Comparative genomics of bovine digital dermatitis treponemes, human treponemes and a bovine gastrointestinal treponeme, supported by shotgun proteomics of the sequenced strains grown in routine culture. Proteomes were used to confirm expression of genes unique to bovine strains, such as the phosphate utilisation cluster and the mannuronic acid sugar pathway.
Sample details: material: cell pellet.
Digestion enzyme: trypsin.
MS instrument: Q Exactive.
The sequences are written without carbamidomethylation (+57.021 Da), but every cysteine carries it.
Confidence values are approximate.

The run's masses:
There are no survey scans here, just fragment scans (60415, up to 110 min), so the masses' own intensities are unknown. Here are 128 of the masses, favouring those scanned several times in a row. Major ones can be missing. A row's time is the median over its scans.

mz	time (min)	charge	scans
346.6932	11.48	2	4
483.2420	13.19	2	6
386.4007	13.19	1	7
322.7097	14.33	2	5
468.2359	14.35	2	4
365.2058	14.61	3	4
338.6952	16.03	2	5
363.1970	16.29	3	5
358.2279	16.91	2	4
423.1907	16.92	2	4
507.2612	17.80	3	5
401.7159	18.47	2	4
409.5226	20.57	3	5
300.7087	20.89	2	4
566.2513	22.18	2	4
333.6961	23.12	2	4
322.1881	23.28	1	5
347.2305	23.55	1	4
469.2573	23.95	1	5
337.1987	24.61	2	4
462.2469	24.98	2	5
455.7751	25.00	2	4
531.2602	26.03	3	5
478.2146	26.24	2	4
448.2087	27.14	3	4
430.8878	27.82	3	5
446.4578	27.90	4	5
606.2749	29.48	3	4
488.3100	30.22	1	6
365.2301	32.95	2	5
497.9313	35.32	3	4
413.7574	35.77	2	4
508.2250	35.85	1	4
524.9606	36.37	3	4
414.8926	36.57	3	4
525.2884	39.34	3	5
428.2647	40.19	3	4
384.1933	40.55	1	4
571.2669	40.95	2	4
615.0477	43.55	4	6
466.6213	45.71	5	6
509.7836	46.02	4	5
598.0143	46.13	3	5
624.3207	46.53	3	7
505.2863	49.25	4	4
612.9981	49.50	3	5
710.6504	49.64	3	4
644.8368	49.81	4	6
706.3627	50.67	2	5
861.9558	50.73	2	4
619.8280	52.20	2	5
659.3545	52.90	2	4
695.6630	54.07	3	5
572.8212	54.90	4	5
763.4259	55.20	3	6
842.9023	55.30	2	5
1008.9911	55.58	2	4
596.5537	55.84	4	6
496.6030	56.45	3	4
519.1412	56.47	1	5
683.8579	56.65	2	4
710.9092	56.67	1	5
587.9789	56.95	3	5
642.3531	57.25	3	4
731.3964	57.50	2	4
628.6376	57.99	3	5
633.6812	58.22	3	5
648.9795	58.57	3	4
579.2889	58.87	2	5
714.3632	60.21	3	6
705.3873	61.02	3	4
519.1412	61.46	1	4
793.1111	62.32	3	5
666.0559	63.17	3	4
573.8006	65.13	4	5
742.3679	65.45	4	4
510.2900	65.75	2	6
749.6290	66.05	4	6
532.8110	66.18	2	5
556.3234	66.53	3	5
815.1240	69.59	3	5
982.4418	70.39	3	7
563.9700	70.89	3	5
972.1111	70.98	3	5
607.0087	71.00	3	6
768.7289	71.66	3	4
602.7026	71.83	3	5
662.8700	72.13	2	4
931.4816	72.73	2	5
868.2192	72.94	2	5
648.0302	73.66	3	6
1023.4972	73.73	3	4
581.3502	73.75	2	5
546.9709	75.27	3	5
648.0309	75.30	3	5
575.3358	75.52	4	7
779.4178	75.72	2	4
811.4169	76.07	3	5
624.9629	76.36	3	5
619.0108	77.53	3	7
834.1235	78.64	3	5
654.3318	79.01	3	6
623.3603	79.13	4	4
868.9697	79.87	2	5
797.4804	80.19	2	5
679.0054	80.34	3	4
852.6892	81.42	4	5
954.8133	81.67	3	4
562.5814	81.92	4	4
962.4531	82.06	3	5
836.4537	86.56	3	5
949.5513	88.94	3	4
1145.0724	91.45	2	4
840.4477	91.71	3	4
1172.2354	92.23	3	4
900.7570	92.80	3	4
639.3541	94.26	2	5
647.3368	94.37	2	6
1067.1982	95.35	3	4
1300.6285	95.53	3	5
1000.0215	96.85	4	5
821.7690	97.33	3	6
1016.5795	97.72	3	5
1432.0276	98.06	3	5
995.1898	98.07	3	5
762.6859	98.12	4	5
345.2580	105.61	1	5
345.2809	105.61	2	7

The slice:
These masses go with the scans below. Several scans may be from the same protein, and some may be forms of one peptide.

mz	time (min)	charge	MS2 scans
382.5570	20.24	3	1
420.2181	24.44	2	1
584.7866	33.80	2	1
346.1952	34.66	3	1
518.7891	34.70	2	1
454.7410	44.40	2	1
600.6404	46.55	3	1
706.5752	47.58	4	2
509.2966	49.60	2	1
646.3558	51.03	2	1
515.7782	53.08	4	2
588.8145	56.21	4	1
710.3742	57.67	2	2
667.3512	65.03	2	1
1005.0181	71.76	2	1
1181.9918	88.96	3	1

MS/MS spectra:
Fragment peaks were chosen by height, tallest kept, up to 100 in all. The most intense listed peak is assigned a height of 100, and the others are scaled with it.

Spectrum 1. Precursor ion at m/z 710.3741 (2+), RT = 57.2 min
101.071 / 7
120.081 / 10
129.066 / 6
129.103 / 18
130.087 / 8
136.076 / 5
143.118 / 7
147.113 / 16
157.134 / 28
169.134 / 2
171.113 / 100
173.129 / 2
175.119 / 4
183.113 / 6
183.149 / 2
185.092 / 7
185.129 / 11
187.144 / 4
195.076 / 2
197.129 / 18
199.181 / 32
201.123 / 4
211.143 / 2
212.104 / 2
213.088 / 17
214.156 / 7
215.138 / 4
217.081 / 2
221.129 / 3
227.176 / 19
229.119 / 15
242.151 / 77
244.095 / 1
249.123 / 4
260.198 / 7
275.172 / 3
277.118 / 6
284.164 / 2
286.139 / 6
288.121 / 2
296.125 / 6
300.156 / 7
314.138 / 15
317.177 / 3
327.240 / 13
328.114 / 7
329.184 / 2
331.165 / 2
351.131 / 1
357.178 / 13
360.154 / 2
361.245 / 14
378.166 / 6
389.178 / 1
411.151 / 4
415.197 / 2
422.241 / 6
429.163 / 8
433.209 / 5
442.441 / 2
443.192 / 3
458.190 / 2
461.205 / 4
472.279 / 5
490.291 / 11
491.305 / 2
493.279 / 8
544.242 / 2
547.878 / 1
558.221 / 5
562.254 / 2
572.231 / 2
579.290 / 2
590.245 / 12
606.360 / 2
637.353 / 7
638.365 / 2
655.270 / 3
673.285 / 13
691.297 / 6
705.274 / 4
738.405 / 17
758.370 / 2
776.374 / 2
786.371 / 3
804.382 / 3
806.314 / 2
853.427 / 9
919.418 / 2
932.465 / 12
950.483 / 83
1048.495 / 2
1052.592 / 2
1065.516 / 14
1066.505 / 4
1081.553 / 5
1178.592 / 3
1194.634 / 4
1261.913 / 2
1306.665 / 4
Peak identities: y1 147.113 | y2 260.198 | y3 361.245 | y4 490.291 | y5 637.353 | y6 738.405 | y7 853.427 | y8 950.483 | y9 1065.516 | y10 1178.592 | y12 1306.665 | b2 171.113 | b3 242.151 | y1-H2O 129.103 | y1-NH3 130.087 | y4-H2O 472.279 | y8-H2O 932.465 | y9-NH3 1048.495 | a2 143.118 | a3 214.156 | GA-CO internal 101.071 | GA internal 129.066 | AI-CO internal 157.134 | DP-CO internal 185.092 | AI internal 185.129 | TL-CO internal 187.144 | TL-H2O internal 197.129 | ID-CO internal 201.123 | DP internal 213.088 | TL internal 215.138 | DT internal 217.081 | TF-CO internal 221.129 | ID internal 229.119 | TF internal 249.123 | FE internal 277.118 | PDT-H2O internal 296.125 | AID internal 300.156 | PDT internal 314.138 | DPD internal 328.114 | GAID internal 357.178 | TFE-H2O internal 360.154 | TFE internal 378.166 | DPDT internal 429.163 | PDTF internal 461.205 | PDTFE internal 590.245 | PDTFET internal 691.297 | F immonium 120.081
Peptide call: IGAIDPDTFETLK
ID confidence: very high
Probably co-isolated: IIISTSEAIAFGAK, 2+, precursor 710.91. Ions: b2 227.176 | y3 275.172 | y4 422.241 | y5 493.279 | y6 606.360 | y11 1081.553 | y12 1194.634

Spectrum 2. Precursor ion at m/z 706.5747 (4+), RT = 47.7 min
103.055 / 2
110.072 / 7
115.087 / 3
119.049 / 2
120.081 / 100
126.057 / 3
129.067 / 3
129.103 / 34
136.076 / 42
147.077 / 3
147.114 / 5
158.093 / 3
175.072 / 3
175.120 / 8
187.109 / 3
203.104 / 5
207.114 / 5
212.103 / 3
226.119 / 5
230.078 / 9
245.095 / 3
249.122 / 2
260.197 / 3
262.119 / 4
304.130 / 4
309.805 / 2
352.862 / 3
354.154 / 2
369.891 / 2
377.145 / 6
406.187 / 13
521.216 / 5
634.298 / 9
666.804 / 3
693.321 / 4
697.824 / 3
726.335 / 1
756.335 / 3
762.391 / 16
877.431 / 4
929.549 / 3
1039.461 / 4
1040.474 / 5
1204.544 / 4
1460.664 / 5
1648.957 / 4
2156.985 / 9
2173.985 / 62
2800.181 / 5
Peak identities: y1 175.120 | y3 406.187 | y4 521.216 | y5 634.298 | y6 762.391 | y7 877.431 | y8 1040.474 | y10++ 666.804 | y11 1460.664 | y17 2173.985 | b2 175.072 | y1-NH3 158.093 | y17-NH3 2156.985 | b3-H2O 304.130 | a2 147.077 | PN internal 212.103 | ND internal 230.078 | FN internal 262.119 | FND internal 377.145 | F immonium 120.081 | Y immonium 136.076
Peptide call: SSFNDVPPNNQYKEYYDKLDACR
ID confidence: very high

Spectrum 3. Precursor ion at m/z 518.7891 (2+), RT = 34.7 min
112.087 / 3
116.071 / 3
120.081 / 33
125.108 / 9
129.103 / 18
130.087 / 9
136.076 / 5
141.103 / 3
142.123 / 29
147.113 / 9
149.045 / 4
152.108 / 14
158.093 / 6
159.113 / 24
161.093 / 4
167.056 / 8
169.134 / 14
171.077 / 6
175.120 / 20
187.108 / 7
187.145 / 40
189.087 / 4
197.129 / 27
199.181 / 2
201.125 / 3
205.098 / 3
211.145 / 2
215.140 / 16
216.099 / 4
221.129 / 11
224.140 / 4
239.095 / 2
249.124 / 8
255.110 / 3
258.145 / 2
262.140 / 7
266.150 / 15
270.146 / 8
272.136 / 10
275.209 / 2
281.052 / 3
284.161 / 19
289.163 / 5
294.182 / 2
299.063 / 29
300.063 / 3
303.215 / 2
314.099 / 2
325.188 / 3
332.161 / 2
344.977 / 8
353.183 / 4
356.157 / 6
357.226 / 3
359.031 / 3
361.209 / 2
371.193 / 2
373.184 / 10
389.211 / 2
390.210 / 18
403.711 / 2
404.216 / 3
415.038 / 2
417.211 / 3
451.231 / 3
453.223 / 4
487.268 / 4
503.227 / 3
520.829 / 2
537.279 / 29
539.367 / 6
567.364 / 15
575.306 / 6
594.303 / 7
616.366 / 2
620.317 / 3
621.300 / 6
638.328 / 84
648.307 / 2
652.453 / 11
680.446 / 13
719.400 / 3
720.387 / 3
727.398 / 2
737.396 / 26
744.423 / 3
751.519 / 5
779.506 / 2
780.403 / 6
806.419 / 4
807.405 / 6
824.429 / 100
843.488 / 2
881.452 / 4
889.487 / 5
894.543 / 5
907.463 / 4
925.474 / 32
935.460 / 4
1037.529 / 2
Peak identities: y1 147.113 | y2 275.209 | y6 719.400 | b2 205.098 | y1-H2O 129.103 | y1-NH3 130.087 | F immonium 120.081
Peptide call: FGLDSELKK
ID confidence: high

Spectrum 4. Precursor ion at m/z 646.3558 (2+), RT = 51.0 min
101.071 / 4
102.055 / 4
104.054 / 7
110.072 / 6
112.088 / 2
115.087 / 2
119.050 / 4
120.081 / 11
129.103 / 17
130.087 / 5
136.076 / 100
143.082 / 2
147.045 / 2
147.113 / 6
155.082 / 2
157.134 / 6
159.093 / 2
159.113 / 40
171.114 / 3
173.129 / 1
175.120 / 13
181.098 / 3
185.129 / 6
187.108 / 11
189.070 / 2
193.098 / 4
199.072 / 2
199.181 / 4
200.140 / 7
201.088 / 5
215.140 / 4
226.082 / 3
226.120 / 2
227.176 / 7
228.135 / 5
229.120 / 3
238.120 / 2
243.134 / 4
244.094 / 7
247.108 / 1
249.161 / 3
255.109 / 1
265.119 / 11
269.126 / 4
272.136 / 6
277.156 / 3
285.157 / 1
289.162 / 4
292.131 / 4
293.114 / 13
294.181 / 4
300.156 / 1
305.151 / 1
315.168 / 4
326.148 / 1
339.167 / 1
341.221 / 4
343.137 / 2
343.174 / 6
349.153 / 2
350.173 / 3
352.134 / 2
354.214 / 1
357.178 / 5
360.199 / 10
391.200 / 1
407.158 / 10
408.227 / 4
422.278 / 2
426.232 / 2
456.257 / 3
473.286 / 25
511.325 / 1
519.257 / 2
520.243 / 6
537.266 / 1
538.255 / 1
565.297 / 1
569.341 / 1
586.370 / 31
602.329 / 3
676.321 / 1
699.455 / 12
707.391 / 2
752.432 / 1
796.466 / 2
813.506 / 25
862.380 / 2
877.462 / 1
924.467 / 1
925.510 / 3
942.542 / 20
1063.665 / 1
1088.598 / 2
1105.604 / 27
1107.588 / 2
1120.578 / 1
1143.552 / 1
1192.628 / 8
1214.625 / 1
Peak identities: y1 175.120 | y2 289.162 | y3 360.199 | y4 473.286 | y5 586.370 | y6 699.455 | y8 942.542 | y9 1105.604 | b2 187.108 | b3 350.173 | y2-NH3 272.136 | y3-NH3 343.174 | y4-NH3 456.257 | y5-NH3 569.341 | y7-NH3 796.466 | y8-NH3 925.510 | a2 159.113 | IA-CO internal 157.134 | IA internal 185.129 | LI-CO internal 199.181 | NL-CO internal 200.140 | EN-H2O internal 226.082 | LI internal 227.176 | NL internal 228.135 | EN internal 244.094 | YE-CO internal 265.119 | YE internal 293.114 | ENL-H2O internal 339.167 | NLI internal 341.221 | ENL internal 357.178 | YEN internal 407.158 | YENL internal 520.243 | E immonium 102.055 | R-NH3 immonium 112.088 | Y immonium 136.076
Peptide call: SVYENLIIANR
ID confidence: very high

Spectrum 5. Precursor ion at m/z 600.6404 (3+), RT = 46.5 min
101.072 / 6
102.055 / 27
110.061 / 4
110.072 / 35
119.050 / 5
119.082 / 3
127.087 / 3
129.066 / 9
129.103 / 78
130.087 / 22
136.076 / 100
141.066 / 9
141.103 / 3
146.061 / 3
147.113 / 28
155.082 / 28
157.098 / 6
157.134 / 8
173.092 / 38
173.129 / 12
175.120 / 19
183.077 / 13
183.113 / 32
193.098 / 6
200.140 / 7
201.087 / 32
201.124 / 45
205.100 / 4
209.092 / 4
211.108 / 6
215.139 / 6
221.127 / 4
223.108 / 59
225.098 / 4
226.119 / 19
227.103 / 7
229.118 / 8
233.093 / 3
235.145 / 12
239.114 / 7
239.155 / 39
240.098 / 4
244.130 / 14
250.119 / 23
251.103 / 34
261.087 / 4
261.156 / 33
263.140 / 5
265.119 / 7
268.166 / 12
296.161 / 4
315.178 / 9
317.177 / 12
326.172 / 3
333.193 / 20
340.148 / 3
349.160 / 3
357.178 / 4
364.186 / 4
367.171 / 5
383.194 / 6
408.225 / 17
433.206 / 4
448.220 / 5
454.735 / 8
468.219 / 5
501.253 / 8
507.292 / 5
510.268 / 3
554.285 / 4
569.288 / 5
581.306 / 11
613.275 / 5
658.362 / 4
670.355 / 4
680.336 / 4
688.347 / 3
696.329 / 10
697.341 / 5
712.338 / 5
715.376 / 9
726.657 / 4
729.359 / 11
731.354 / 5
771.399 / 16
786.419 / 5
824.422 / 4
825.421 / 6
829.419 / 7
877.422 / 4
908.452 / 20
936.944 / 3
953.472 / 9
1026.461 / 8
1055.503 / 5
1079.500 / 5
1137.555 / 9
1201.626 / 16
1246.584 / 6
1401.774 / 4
Peak identities: y1 147.113 | y2 261.156 | y3 408.225 | y4 507.292 | y5 670.355 | y6 771.399 | y7 908.452 | y7++ 454.735 | y9 1137.555 | y9++ 569.288 | b2 201.087 | y1-H2O 129.103 | y1-NH3 130.087 | y2-NH3 244.130 | b2-H2O 183.077 | b3-H2O 296.161 | b4-H2O 383.194 | a1 102.055 | a2 173.092 | TQH-H2O internal 349.160 | ISY internal 364.186 | TQH internal 367.171 | TQHT internal 468.219 | Q immonium 101.072 | H immonium 110.072 | Y immonium 136.076
Peptide call: EAISYVTQHTYVFNK
ID confidence: very high

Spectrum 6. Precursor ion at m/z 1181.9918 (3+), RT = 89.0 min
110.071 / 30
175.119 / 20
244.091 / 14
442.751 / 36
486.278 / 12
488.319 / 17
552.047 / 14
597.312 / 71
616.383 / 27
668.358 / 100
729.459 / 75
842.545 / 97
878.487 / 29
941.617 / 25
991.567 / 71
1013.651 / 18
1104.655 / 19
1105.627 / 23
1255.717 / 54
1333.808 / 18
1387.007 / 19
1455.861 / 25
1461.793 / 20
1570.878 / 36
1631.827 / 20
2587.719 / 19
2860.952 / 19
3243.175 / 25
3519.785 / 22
Peak identities: y1 175.119 | y4 488.319 | y5 616.383 | y6 729.459 | y7 842.545 | y8 941.617 | y11 1255.717 | y13 1455.861 | y14 1570.878 | b5 597.312 | b6 668.358 | b8 878.487 | b9 991.567 | b10 1104.655 | b13 1461.793 | NE internal 244.091 | H immonium 110.071
Peptide call: AFLHQAPLILLDEPTSNLDSLNEAVILQSLLR
ID confidence: high

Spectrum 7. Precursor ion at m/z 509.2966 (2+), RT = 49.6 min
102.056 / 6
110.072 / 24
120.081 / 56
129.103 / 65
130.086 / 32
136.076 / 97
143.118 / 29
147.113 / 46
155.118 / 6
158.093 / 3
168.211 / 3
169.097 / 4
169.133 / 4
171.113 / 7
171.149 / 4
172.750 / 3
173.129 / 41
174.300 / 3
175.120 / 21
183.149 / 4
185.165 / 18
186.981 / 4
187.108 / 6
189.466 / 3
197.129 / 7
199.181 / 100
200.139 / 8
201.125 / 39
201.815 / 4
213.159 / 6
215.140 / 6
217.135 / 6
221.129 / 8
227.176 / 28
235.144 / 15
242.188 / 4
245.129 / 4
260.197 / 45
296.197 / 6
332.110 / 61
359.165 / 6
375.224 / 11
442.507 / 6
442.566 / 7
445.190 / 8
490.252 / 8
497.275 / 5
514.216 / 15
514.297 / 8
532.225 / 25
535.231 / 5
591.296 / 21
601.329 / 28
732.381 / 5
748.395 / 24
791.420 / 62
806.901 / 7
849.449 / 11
Peak identities: y1 147.113 | y2 260.197 | y3 375.224 | y4 490.252 | y5 591.296 | y7 791.420 | b2 227.176 | y1-H2O 129.103 | y1-NH3 130.086 | y2-H2O 242.188 | b3-H2O 296.197 | a2 199.181 | TDD internal 332.110 | LTDD internal 445.190
Peptide call: LLSLTDDIK
ID confidence: very high

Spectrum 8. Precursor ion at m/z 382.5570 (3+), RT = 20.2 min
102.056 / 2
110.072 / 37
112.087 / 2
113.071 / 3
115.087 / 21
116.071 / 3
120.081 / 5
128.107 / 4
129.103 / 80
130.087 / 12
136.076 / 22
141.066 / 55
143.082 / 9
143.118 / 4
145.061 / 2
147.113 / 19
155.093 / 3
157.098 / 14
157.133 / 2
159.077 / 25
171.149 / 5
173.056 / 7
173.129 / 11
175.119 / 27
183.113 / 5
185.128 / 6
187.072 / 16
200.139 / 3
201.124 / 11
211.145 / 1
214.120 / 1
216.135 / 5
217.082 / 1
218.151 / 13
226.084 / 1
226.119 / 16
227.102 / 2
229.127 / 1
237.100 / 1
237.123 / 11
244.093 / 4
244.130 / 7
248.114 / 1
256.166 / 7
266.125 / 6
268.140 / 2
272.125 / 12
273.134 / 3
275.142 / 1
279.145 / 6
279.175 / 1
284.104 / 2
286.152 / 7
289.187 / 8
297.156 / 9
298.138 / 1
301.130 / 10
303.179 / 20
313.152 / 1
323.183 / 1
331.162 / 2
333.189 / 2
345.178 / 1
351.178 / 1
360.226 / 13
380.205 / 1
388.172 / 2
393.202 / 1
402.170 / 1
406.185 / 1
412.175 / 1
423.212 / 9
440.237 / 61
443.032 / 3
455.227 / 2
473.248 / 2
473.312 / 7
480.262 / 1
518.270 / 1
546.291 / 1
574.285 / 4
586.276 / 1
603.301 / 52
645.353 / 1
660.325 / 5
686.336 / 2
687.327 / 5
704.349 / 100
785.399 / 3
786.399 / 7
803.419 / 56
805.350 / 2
Peak identities: y1 147.113 | y2 218.151 | y3 289.187 | y4 360.226 | y5 473.312 | b2 143.082 | b5++ 237.123 | b6 574.285 | y1-H2O 129.103 | y1-NH3 130.087 | y2-H2O 200.139 | y2-NH3 201.124 | b5-H2O 455.227 | a2 115.087 | a6 546.291
Peptide call: AASKDTVIAAAK
ID confidence: high
Probably co-isolated: ADGVVTYHQR, 3+, precursor 382.53. Ions: y1 175.119 | b2 187.072 | b3 244.093 | y2 303.179 | y3 440.237 | y4 603.301 | y5 704.349 | y6 803.419

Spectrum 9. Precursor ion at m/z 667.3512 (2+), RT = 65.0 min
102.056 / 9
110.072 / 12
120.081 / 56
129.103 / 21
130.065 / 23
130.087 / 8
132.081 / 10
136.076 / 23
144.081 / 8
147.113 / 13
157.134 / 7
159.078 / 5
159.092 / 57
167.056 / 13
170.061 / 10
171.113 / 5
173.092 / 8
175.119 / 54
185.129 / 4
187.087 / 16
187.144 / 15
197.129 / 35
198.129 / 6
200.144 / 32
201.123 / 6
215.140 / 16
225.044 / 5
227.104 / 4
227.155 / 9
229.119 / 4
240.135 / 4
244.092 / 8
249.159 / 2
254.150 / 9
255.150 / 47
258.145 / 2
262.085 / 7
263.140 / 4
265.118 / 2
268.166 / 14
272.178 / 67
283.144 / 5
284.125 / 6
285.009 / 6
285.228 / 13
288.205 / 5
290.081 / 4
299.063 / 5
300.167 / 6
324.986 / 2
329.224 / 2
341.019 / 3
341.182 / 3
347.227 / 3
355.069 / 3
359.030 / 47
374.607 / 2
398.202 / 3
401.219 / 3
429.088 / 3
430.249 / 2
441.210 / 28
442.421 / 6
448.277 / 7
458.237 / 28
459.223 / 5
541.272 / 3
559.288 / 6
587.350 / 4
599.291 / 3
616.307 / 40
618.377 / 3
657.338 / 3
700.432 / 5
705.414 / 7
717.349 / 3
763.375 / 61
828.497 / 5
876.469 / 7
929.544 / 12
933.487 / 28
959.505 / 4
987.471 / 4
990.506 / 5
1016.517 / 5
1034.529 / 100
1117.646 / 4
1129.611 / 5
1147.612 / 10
Peak identities: y1 175.119 | y5 559.288 | y6 616.307 | y7 763.375 | y9 933.487 | y10 1034.529 | y11 1147.612 | b3 401.219 | b4 458.237 | b8 876.469 | y4-NH3 441.210 | y5-H2O 541.272 | y10-H2O 1016.517 | y11-H2O 1129.611 | a2 272.178 | a4 430.249 | TG internal 159.078 | GL internal 171.113 | PAD internal 284.125 | F immonium 120.081 | W immonium 159.092
Peptide call: WLTGLFGTPADR
ID confidence: very high
Probably co-isolated: LTALDISGLTSLK, 2+, precursor 666.39. Ions: y1 147.113 | b2 215.140 | y3 347.227 | y4 448.277 | y7 705.414 | y11 1117.646

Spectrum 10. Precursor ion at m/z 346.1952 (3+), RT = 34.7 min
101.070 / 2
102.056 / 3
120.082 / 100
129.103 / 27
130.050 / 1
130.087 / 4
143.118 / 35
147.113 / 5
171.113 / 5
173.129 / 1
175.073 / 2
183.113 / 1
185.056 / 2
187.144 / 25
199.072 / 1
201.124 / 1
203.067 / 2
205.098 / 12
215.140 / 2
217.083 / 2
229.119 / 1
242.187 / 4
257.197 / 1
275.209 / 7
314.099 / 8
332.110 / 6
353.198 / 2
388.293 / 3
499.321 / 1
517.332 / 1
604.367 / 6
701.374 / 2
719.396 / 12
Same neutral mass as scan 3, at another charge and at about the same time. The peaks in common include that scan's b2, y1, y2 and y6.
Peak identities: y1 147.113 | y2 275.209 | y3 388.293 | y4 517.332 | y5 604.367 | y6 719.396 | b2 205.098 | y1-H2O 129.103 | y1-NH3 130.087 | y2-H2O 257.197 | y4-H2O 499.321 | GL-CO internal 143.118 | GL internal 171.113 | DS-CO internal 175.073 | DS-H2O internal 185.056 | SE-H2O internal 199.072 | LD-CO internal 201.124 | DS internal 203.067 | SE internal 217.083 | LD internal 229.119 | LK internal 242.187 | DSE-H2O internal 314.099 | DSE internal 332.110 | E immonium 102.056 | F immonium 120.082
Peptide call: FGLDSELKK
ID confidence: very high

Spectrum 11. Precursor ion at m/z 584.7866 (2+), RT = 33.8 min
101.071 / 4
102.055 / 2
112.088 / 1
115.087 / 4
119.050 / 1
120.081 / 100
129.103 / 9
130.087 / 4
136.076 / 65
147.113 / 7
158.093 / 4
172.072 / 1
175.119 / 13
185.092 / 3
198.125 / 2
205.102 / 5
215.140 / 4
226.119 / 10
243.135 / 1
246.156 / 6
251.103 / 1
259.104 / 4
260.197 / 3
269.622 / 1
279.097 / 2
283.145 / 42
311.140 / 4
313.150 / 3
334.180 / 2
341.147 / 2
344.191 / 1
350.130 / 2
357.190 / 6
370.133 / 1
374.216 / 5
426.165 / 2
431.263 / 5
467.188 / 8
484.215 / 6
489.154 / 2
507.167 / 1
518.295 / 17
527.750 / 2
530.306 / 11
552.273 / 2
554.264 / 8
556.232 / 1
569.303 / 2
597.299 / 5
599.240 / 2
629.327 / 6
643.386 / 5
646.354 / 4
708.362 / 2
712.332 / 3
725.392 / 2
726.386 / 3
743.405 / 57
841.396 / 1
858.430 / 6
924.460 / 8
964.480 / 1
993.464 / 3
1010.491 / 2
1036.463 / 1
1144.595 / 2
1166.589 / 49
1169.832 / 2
Peak identities: y1 147.113 | y2 260.197 | y4 431.263 | y5 518.295 | y6 646.354 | y7 743.405 | y8 858.430 | b2 311.140 | b3 426.165 | y1-H2O 129.103 | y1-NH3 130.087 | y6-NH3 629.327 | y7-H2O 725.392 | y7-NH3 726.386 | a2 283.145 | GN internal 172.072 | PQ-CO internal 198.125 | PQ internal 226.119 | YD-CO internal 251.103 | SGN internal 259.104 | YD internal 279.097 | PQS internal 313.150 | DPQ internal 341.147 | PQSGN internal 484.215 | PQSGNI internal 597.299 | Q immonium 101.071 | F immonium 120.081 | Y immonium 136.076
Peptide call: FYDPQSGNIK
ID confidence: very high

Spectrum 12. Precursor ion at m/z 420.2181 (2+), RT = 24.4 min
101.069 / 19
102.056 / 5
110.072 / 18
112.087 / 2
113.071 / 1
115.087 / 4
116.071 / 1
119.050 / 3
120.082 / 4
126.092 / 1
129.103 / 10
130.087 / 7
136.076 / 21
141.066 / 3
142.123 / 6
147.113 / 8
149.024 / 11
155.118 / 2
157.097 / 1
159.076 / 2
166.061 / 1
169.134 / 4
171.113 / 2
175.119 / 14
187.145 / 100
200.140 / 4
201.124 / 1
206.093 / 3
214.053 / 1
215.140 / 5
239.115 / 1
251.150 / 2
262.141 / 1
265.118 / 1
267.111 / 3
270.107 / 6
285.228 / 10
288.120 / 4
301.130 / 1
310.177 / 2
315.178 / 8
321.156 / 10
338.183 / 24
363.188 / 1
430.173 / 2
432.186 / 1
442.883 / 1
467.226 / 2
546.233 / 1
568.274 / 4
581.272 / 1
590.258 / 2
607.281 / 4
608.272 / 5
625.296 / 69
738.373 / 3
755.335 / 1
Peak identities: y1 175.119 | y2 338.183 | y3 467.226 | y4 568.274 | y5 625.296 | y6 738.373 | b2 215.140 | y2-NH3 321.156 | y5-H2O 607.281 | y5-NH3 608.272 | a2 187.145 | GT-H2O internal 141.066 | GT internal 159.076 | LG internal 171.113 | GTE-H2O internal 270.107 | GTE internal 288.120 | E immonium 102.056 | R-NH3 immonium 112.087 | Y immonium 136.076
Peptide call: TLGTEYR
ID confidence: very high

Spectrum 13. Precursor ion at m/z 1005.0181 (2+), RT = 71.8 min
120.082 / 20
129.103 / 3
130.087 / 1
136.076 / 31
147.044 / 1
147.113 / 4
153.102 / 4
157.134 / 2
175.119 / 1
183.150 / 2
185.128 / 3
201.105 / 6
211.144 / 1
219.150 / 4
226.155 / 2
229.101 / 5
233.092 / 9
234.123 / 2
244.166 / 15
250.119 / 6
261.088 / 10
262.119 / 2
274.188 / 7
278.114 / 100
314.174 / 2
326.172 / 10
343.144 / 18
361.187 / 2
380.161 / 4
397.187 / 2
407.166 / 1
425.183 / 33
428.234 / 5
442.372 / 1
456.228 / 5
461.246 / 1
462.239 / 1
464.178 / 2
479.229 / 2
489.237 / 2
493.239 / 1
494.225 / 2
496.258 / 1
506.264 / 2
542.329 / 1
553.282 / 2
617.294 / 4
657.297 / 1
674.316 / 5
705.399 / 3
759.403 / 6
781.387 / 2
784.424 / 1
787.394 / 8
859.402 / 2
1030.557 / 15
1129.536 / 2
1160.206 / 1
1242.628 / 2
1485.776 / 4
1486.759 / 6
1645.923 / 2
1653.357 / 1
Peak identities: y1 147.113 | y2 244.166 | y5 542.329 | y6 705.399 | y9 1030.557 | y13 1485.776 | b2 278.114 | b3 425.183 | y1-H2O 129.103 | y1-NH3 130.087 | y2-H2O 226.155 | y14-NH3++ 784.424 | b2-NH3 261.088 | b3-H2O 407.166 | a2 250.119 | a3 397.187 | LP-CO internal 183.150 | PM-CO internal 201.105 | LP internal 211.144 | PM internal 229.101 | NF-CO internal 234.123 | NF internal 262.119 | PLD internal 326.172 | PMN internal 343.144 | NFV internal 361.187 | PMNL internal 456.228 | YQGI internal 462.239 | DYQG internal 464.178 | PLDY internal 489.237 | PMNLP internal 553.282 | PLDYQ internal 617.294 | PLDYQG internal 674.316 | F immonium 120.082 | Y immonium 136.076
Peptide call: YNFVPMNLPLDYQGIPK
ID confidence: very high

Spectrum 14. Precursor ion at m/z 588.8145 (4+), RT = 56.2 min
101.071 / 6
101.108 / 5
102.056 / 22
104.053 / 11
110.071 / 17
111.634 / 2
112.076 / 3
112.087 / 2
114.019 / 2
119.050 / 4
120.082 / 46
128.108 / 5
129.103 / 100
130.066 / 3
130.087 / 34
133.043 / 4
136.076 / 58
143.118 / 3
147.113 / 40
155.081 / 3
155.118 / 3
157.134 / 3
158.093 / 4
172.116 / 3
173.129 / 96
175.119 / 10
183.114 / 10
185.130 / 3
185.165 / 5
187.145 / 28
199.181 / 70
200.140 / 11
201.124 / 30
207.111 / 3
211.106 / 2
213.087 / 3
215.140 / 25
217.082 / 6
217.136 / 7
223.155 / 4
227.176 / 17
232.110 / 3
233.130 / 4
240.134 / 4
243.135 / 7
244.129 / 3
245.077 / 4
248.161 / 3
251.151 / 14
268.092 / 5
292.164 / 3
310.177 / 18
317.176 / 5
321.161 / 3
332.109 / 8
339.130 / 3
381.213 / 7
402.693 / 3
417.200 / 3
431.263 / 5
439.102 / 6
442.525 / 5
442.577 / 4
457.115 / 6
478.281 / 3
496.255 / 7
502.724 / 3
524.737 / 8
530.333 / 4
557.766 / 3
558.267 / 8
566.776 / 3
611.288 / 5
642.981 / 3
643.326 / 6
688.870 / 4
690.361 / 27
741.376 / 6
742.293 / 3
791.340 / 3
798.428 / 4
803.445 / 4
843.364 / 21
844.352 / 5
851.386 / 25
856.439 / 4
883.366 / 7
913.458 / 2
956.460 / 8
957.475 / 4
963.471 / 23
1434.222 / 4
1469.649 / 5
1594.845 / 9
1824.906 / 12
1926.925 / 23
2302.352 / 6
Compared with scan 7, the neutral mass is about 1334.65 Da heavier. The peaks in common include scan 7's b2 and y1. Shifted by that mass: scan 7's y2 to 1594.845 (y13 here), y4 to 1824.906 (y15 here).
Peak identities: y1 147.113 | y2 310.177 | y3 381.213 | y12++ 741.376 | y13 1594.845 | y15 1824.906 | y16++ 963.471 | b2 227.176 | y1-H2O 129.103 | y1-NH3 130.087 | y2-H2O 292.164 | a2 199.181 | TDD internal 332.109 | SLTD internal 417.200 | Q immonium 101.071 | K immonium 101.108 | E immonium 102.056 | R-NH3 immonium 112.087 | Y immonium 136.076
Peptide call: LLSLTDDIKEREQSLTEAYK
ID confidence: high

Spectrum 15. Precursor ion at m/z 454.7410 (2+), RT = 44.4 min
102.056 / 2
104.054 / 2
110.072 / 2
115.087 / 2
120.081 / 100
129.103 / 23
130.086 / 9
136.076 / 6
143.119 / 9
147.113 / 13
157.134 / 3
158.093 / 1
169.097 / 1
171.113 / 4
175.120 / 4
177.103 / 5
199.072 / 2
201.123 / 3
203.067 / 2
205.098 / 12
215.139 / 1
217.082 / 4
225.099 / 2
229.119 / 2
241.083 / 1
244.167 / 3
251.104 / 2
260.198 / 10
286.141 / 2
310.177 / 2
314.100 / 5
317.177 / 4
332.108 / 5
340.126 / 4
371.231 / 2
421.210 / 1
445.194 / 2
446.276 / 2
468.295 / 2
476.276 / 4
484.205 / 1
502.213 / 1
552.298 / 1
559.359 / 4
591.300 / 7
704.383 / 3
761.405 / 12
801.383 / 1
Compared with scan 3, this peptide measures about 128.10 Da lighter. Shared peaks include that scan's b2 and y1. Shifted by that mass: that scan's y6 to 591.300 (y5 here).
Peak identities: y1 147.113 | y2 260.198 | y4 476.276 | y5 591.300 | y6 704.383 | y7 761.405 | b2 205.098 | y1-H2O 129.103 | y1-NH3 130.086 | y3-H2O 371.231 | a2 177.103 | GL-CO internal 143.119 | GL internal 171.113 | SE-H2O internal 199.072 | LD-CO internal 201.123 | DS internal 203.067 | SE internal 217.082 | LD internal 229.119 | GLD internal 286.141 | DSE-H2O internal 314.100 | DSE internal 332.108 | LDSE internal 445.194 | E immonium 102.056 | F immonium 120.081
Peptide call: FGLDSELK
ID confidence: very high

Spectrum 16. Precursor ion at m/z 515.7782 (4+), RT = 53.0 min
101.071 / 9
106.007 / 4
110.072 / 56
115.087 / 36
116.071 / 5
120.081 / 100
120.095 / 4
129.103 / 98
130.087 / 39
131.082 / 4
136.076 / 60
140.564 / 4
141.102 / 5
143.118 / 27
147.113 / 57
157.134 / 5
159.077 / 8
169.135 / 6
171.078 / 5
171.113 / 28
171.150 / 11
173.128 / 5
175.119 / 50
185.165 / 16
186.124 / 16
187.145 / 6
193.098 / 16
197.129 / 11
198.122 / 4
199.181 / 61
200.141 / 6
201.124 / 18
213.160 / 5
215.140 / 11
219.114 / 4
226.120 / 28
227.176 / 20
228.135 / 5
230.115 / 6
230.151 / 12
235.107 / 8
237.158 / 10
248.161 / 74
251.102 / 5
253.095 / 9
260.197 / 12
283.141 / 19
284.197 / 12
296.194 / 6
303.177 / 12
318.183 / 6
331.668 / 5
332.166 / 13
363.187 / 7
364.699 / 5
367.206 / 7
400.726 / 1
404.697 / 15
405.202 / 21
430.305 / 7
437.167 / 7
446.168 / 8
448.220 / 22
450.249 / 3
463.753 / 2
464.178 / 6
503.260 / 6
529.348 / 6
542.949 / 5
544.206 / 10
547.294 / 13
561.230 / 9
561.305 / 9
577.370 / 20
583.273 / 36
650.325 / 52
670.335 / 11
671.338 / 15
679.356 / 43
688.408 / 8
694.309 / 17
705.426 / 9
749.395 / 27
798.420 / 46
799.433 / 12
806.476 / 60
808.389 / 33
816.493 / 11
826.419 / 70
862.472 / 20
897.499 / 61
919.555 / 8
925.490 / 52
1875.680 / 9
Peak identities: y1 147.113 | y2 248.161 | y3 363.187 | y5 583.273 | y7 808.389 | y7++ 404.697 | b2 200.141 | b6 679.356 | b7 826.419 | b8 925.490 | y1-H2O 129.103 | y1-NH3 130.087 | y2-H2O 230.151 | y2-NH3++ 116.071 | y6-NH3 694.309 | b5-NH3 547.294 | b6-NH3++ 331.668 | b7-NH3++ 405.202 | b10-H2O++ 561.305 | a8 897.499 | PQG internal 283.141 | GYDT internal 437.167 | QGYD internal 464.178 | PQGYD internal 561.230 | Q immonium 101.071 | H immonium 110.072 | F immonium 120.081 | Y immonium 136.076
Peptide call: KANLHDFVLTLPQGYDTK
ID confidence: very high

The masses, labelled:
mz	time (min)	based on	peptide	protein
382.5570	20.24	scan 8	AASKDTVIAAAK	ABC transporter ATP-binding protein (A0A0B7GTA9)
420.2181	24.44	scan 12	TLGTEYR	ABC transporter ATP-binding protein (A0A0B7GTA9)
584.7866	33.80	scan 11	FYDPQSGNIK	ABC transporter ATP-binding protein (A0A0B7GTA9)
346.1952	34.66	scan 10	FGLDSELKK	ATPase (A0A0B7GUZ4)
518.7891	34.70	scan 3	FGLDSELKK	ATPase (A0A0B7GUZ4)
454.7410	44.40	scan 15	FGLDSELK	ATPase (A0A0B7GUZ4)
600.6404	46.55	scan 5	EAISYVTQHTYVFNK	ABC transporter ATP-binding protein (A0A0B7GTA9)
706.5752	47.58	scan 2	SSFNDVPPNNQYKEYYDKLDACR	ATPase (A0A0B7GUZ4)
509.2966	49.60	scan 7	LLSLTDDIK	ATPase (A0A0B7GUZ4)
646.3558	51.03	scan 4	SVYENLIIANR	ABC transporter ATP-binding protein (A0A0B7GTA9)
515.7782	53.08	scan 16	KANLHDFVLTLPQGYDTK	ABC transporter ATP-binding protein (A0A0B7GTA9)
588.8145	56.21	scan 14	LLSLTDDIKEREQSLTEAYK	ATPase (A0A0B7GUZ4)
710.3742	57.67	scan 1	IGAIDPDTFETLK	ATPase (A0A0B7GUZ4)
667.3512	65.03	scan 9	WLTGLFGTPADR	ATPase (A0A0B7GUZ4)
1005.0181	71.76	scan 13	YNFVPMNLPLDYQGIPK	ATPase (A0A0B7GUZ4)
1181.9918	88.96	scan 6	AFLHQAPLILLDEPTSNLDSLNEAVILQSLLR	ABC transporter ATP-binding protein (A0A0B7GTA9)

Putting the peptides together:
- Scans 1, 2, 3, 7, 9, 10, 13, 14 and 15: 8 peptides of ATPase (FUT82_06440, A0A0B7GUZ4, Treponema phagedenis). These scans cover residues 38-60, 89-108, 140-152, 181-206 and 424-435 of its 660 residues.
- Scans 4, 5, 6, 8, 11, 12 and 16: 7 peptides of ABC transporter ATP-binding protein (FUT82_04295, A0A0B7GTA9, Treponema phagedenis). These scans cover residues 191-197, 390-399, 415-470 and 491-522 of its 554 residues.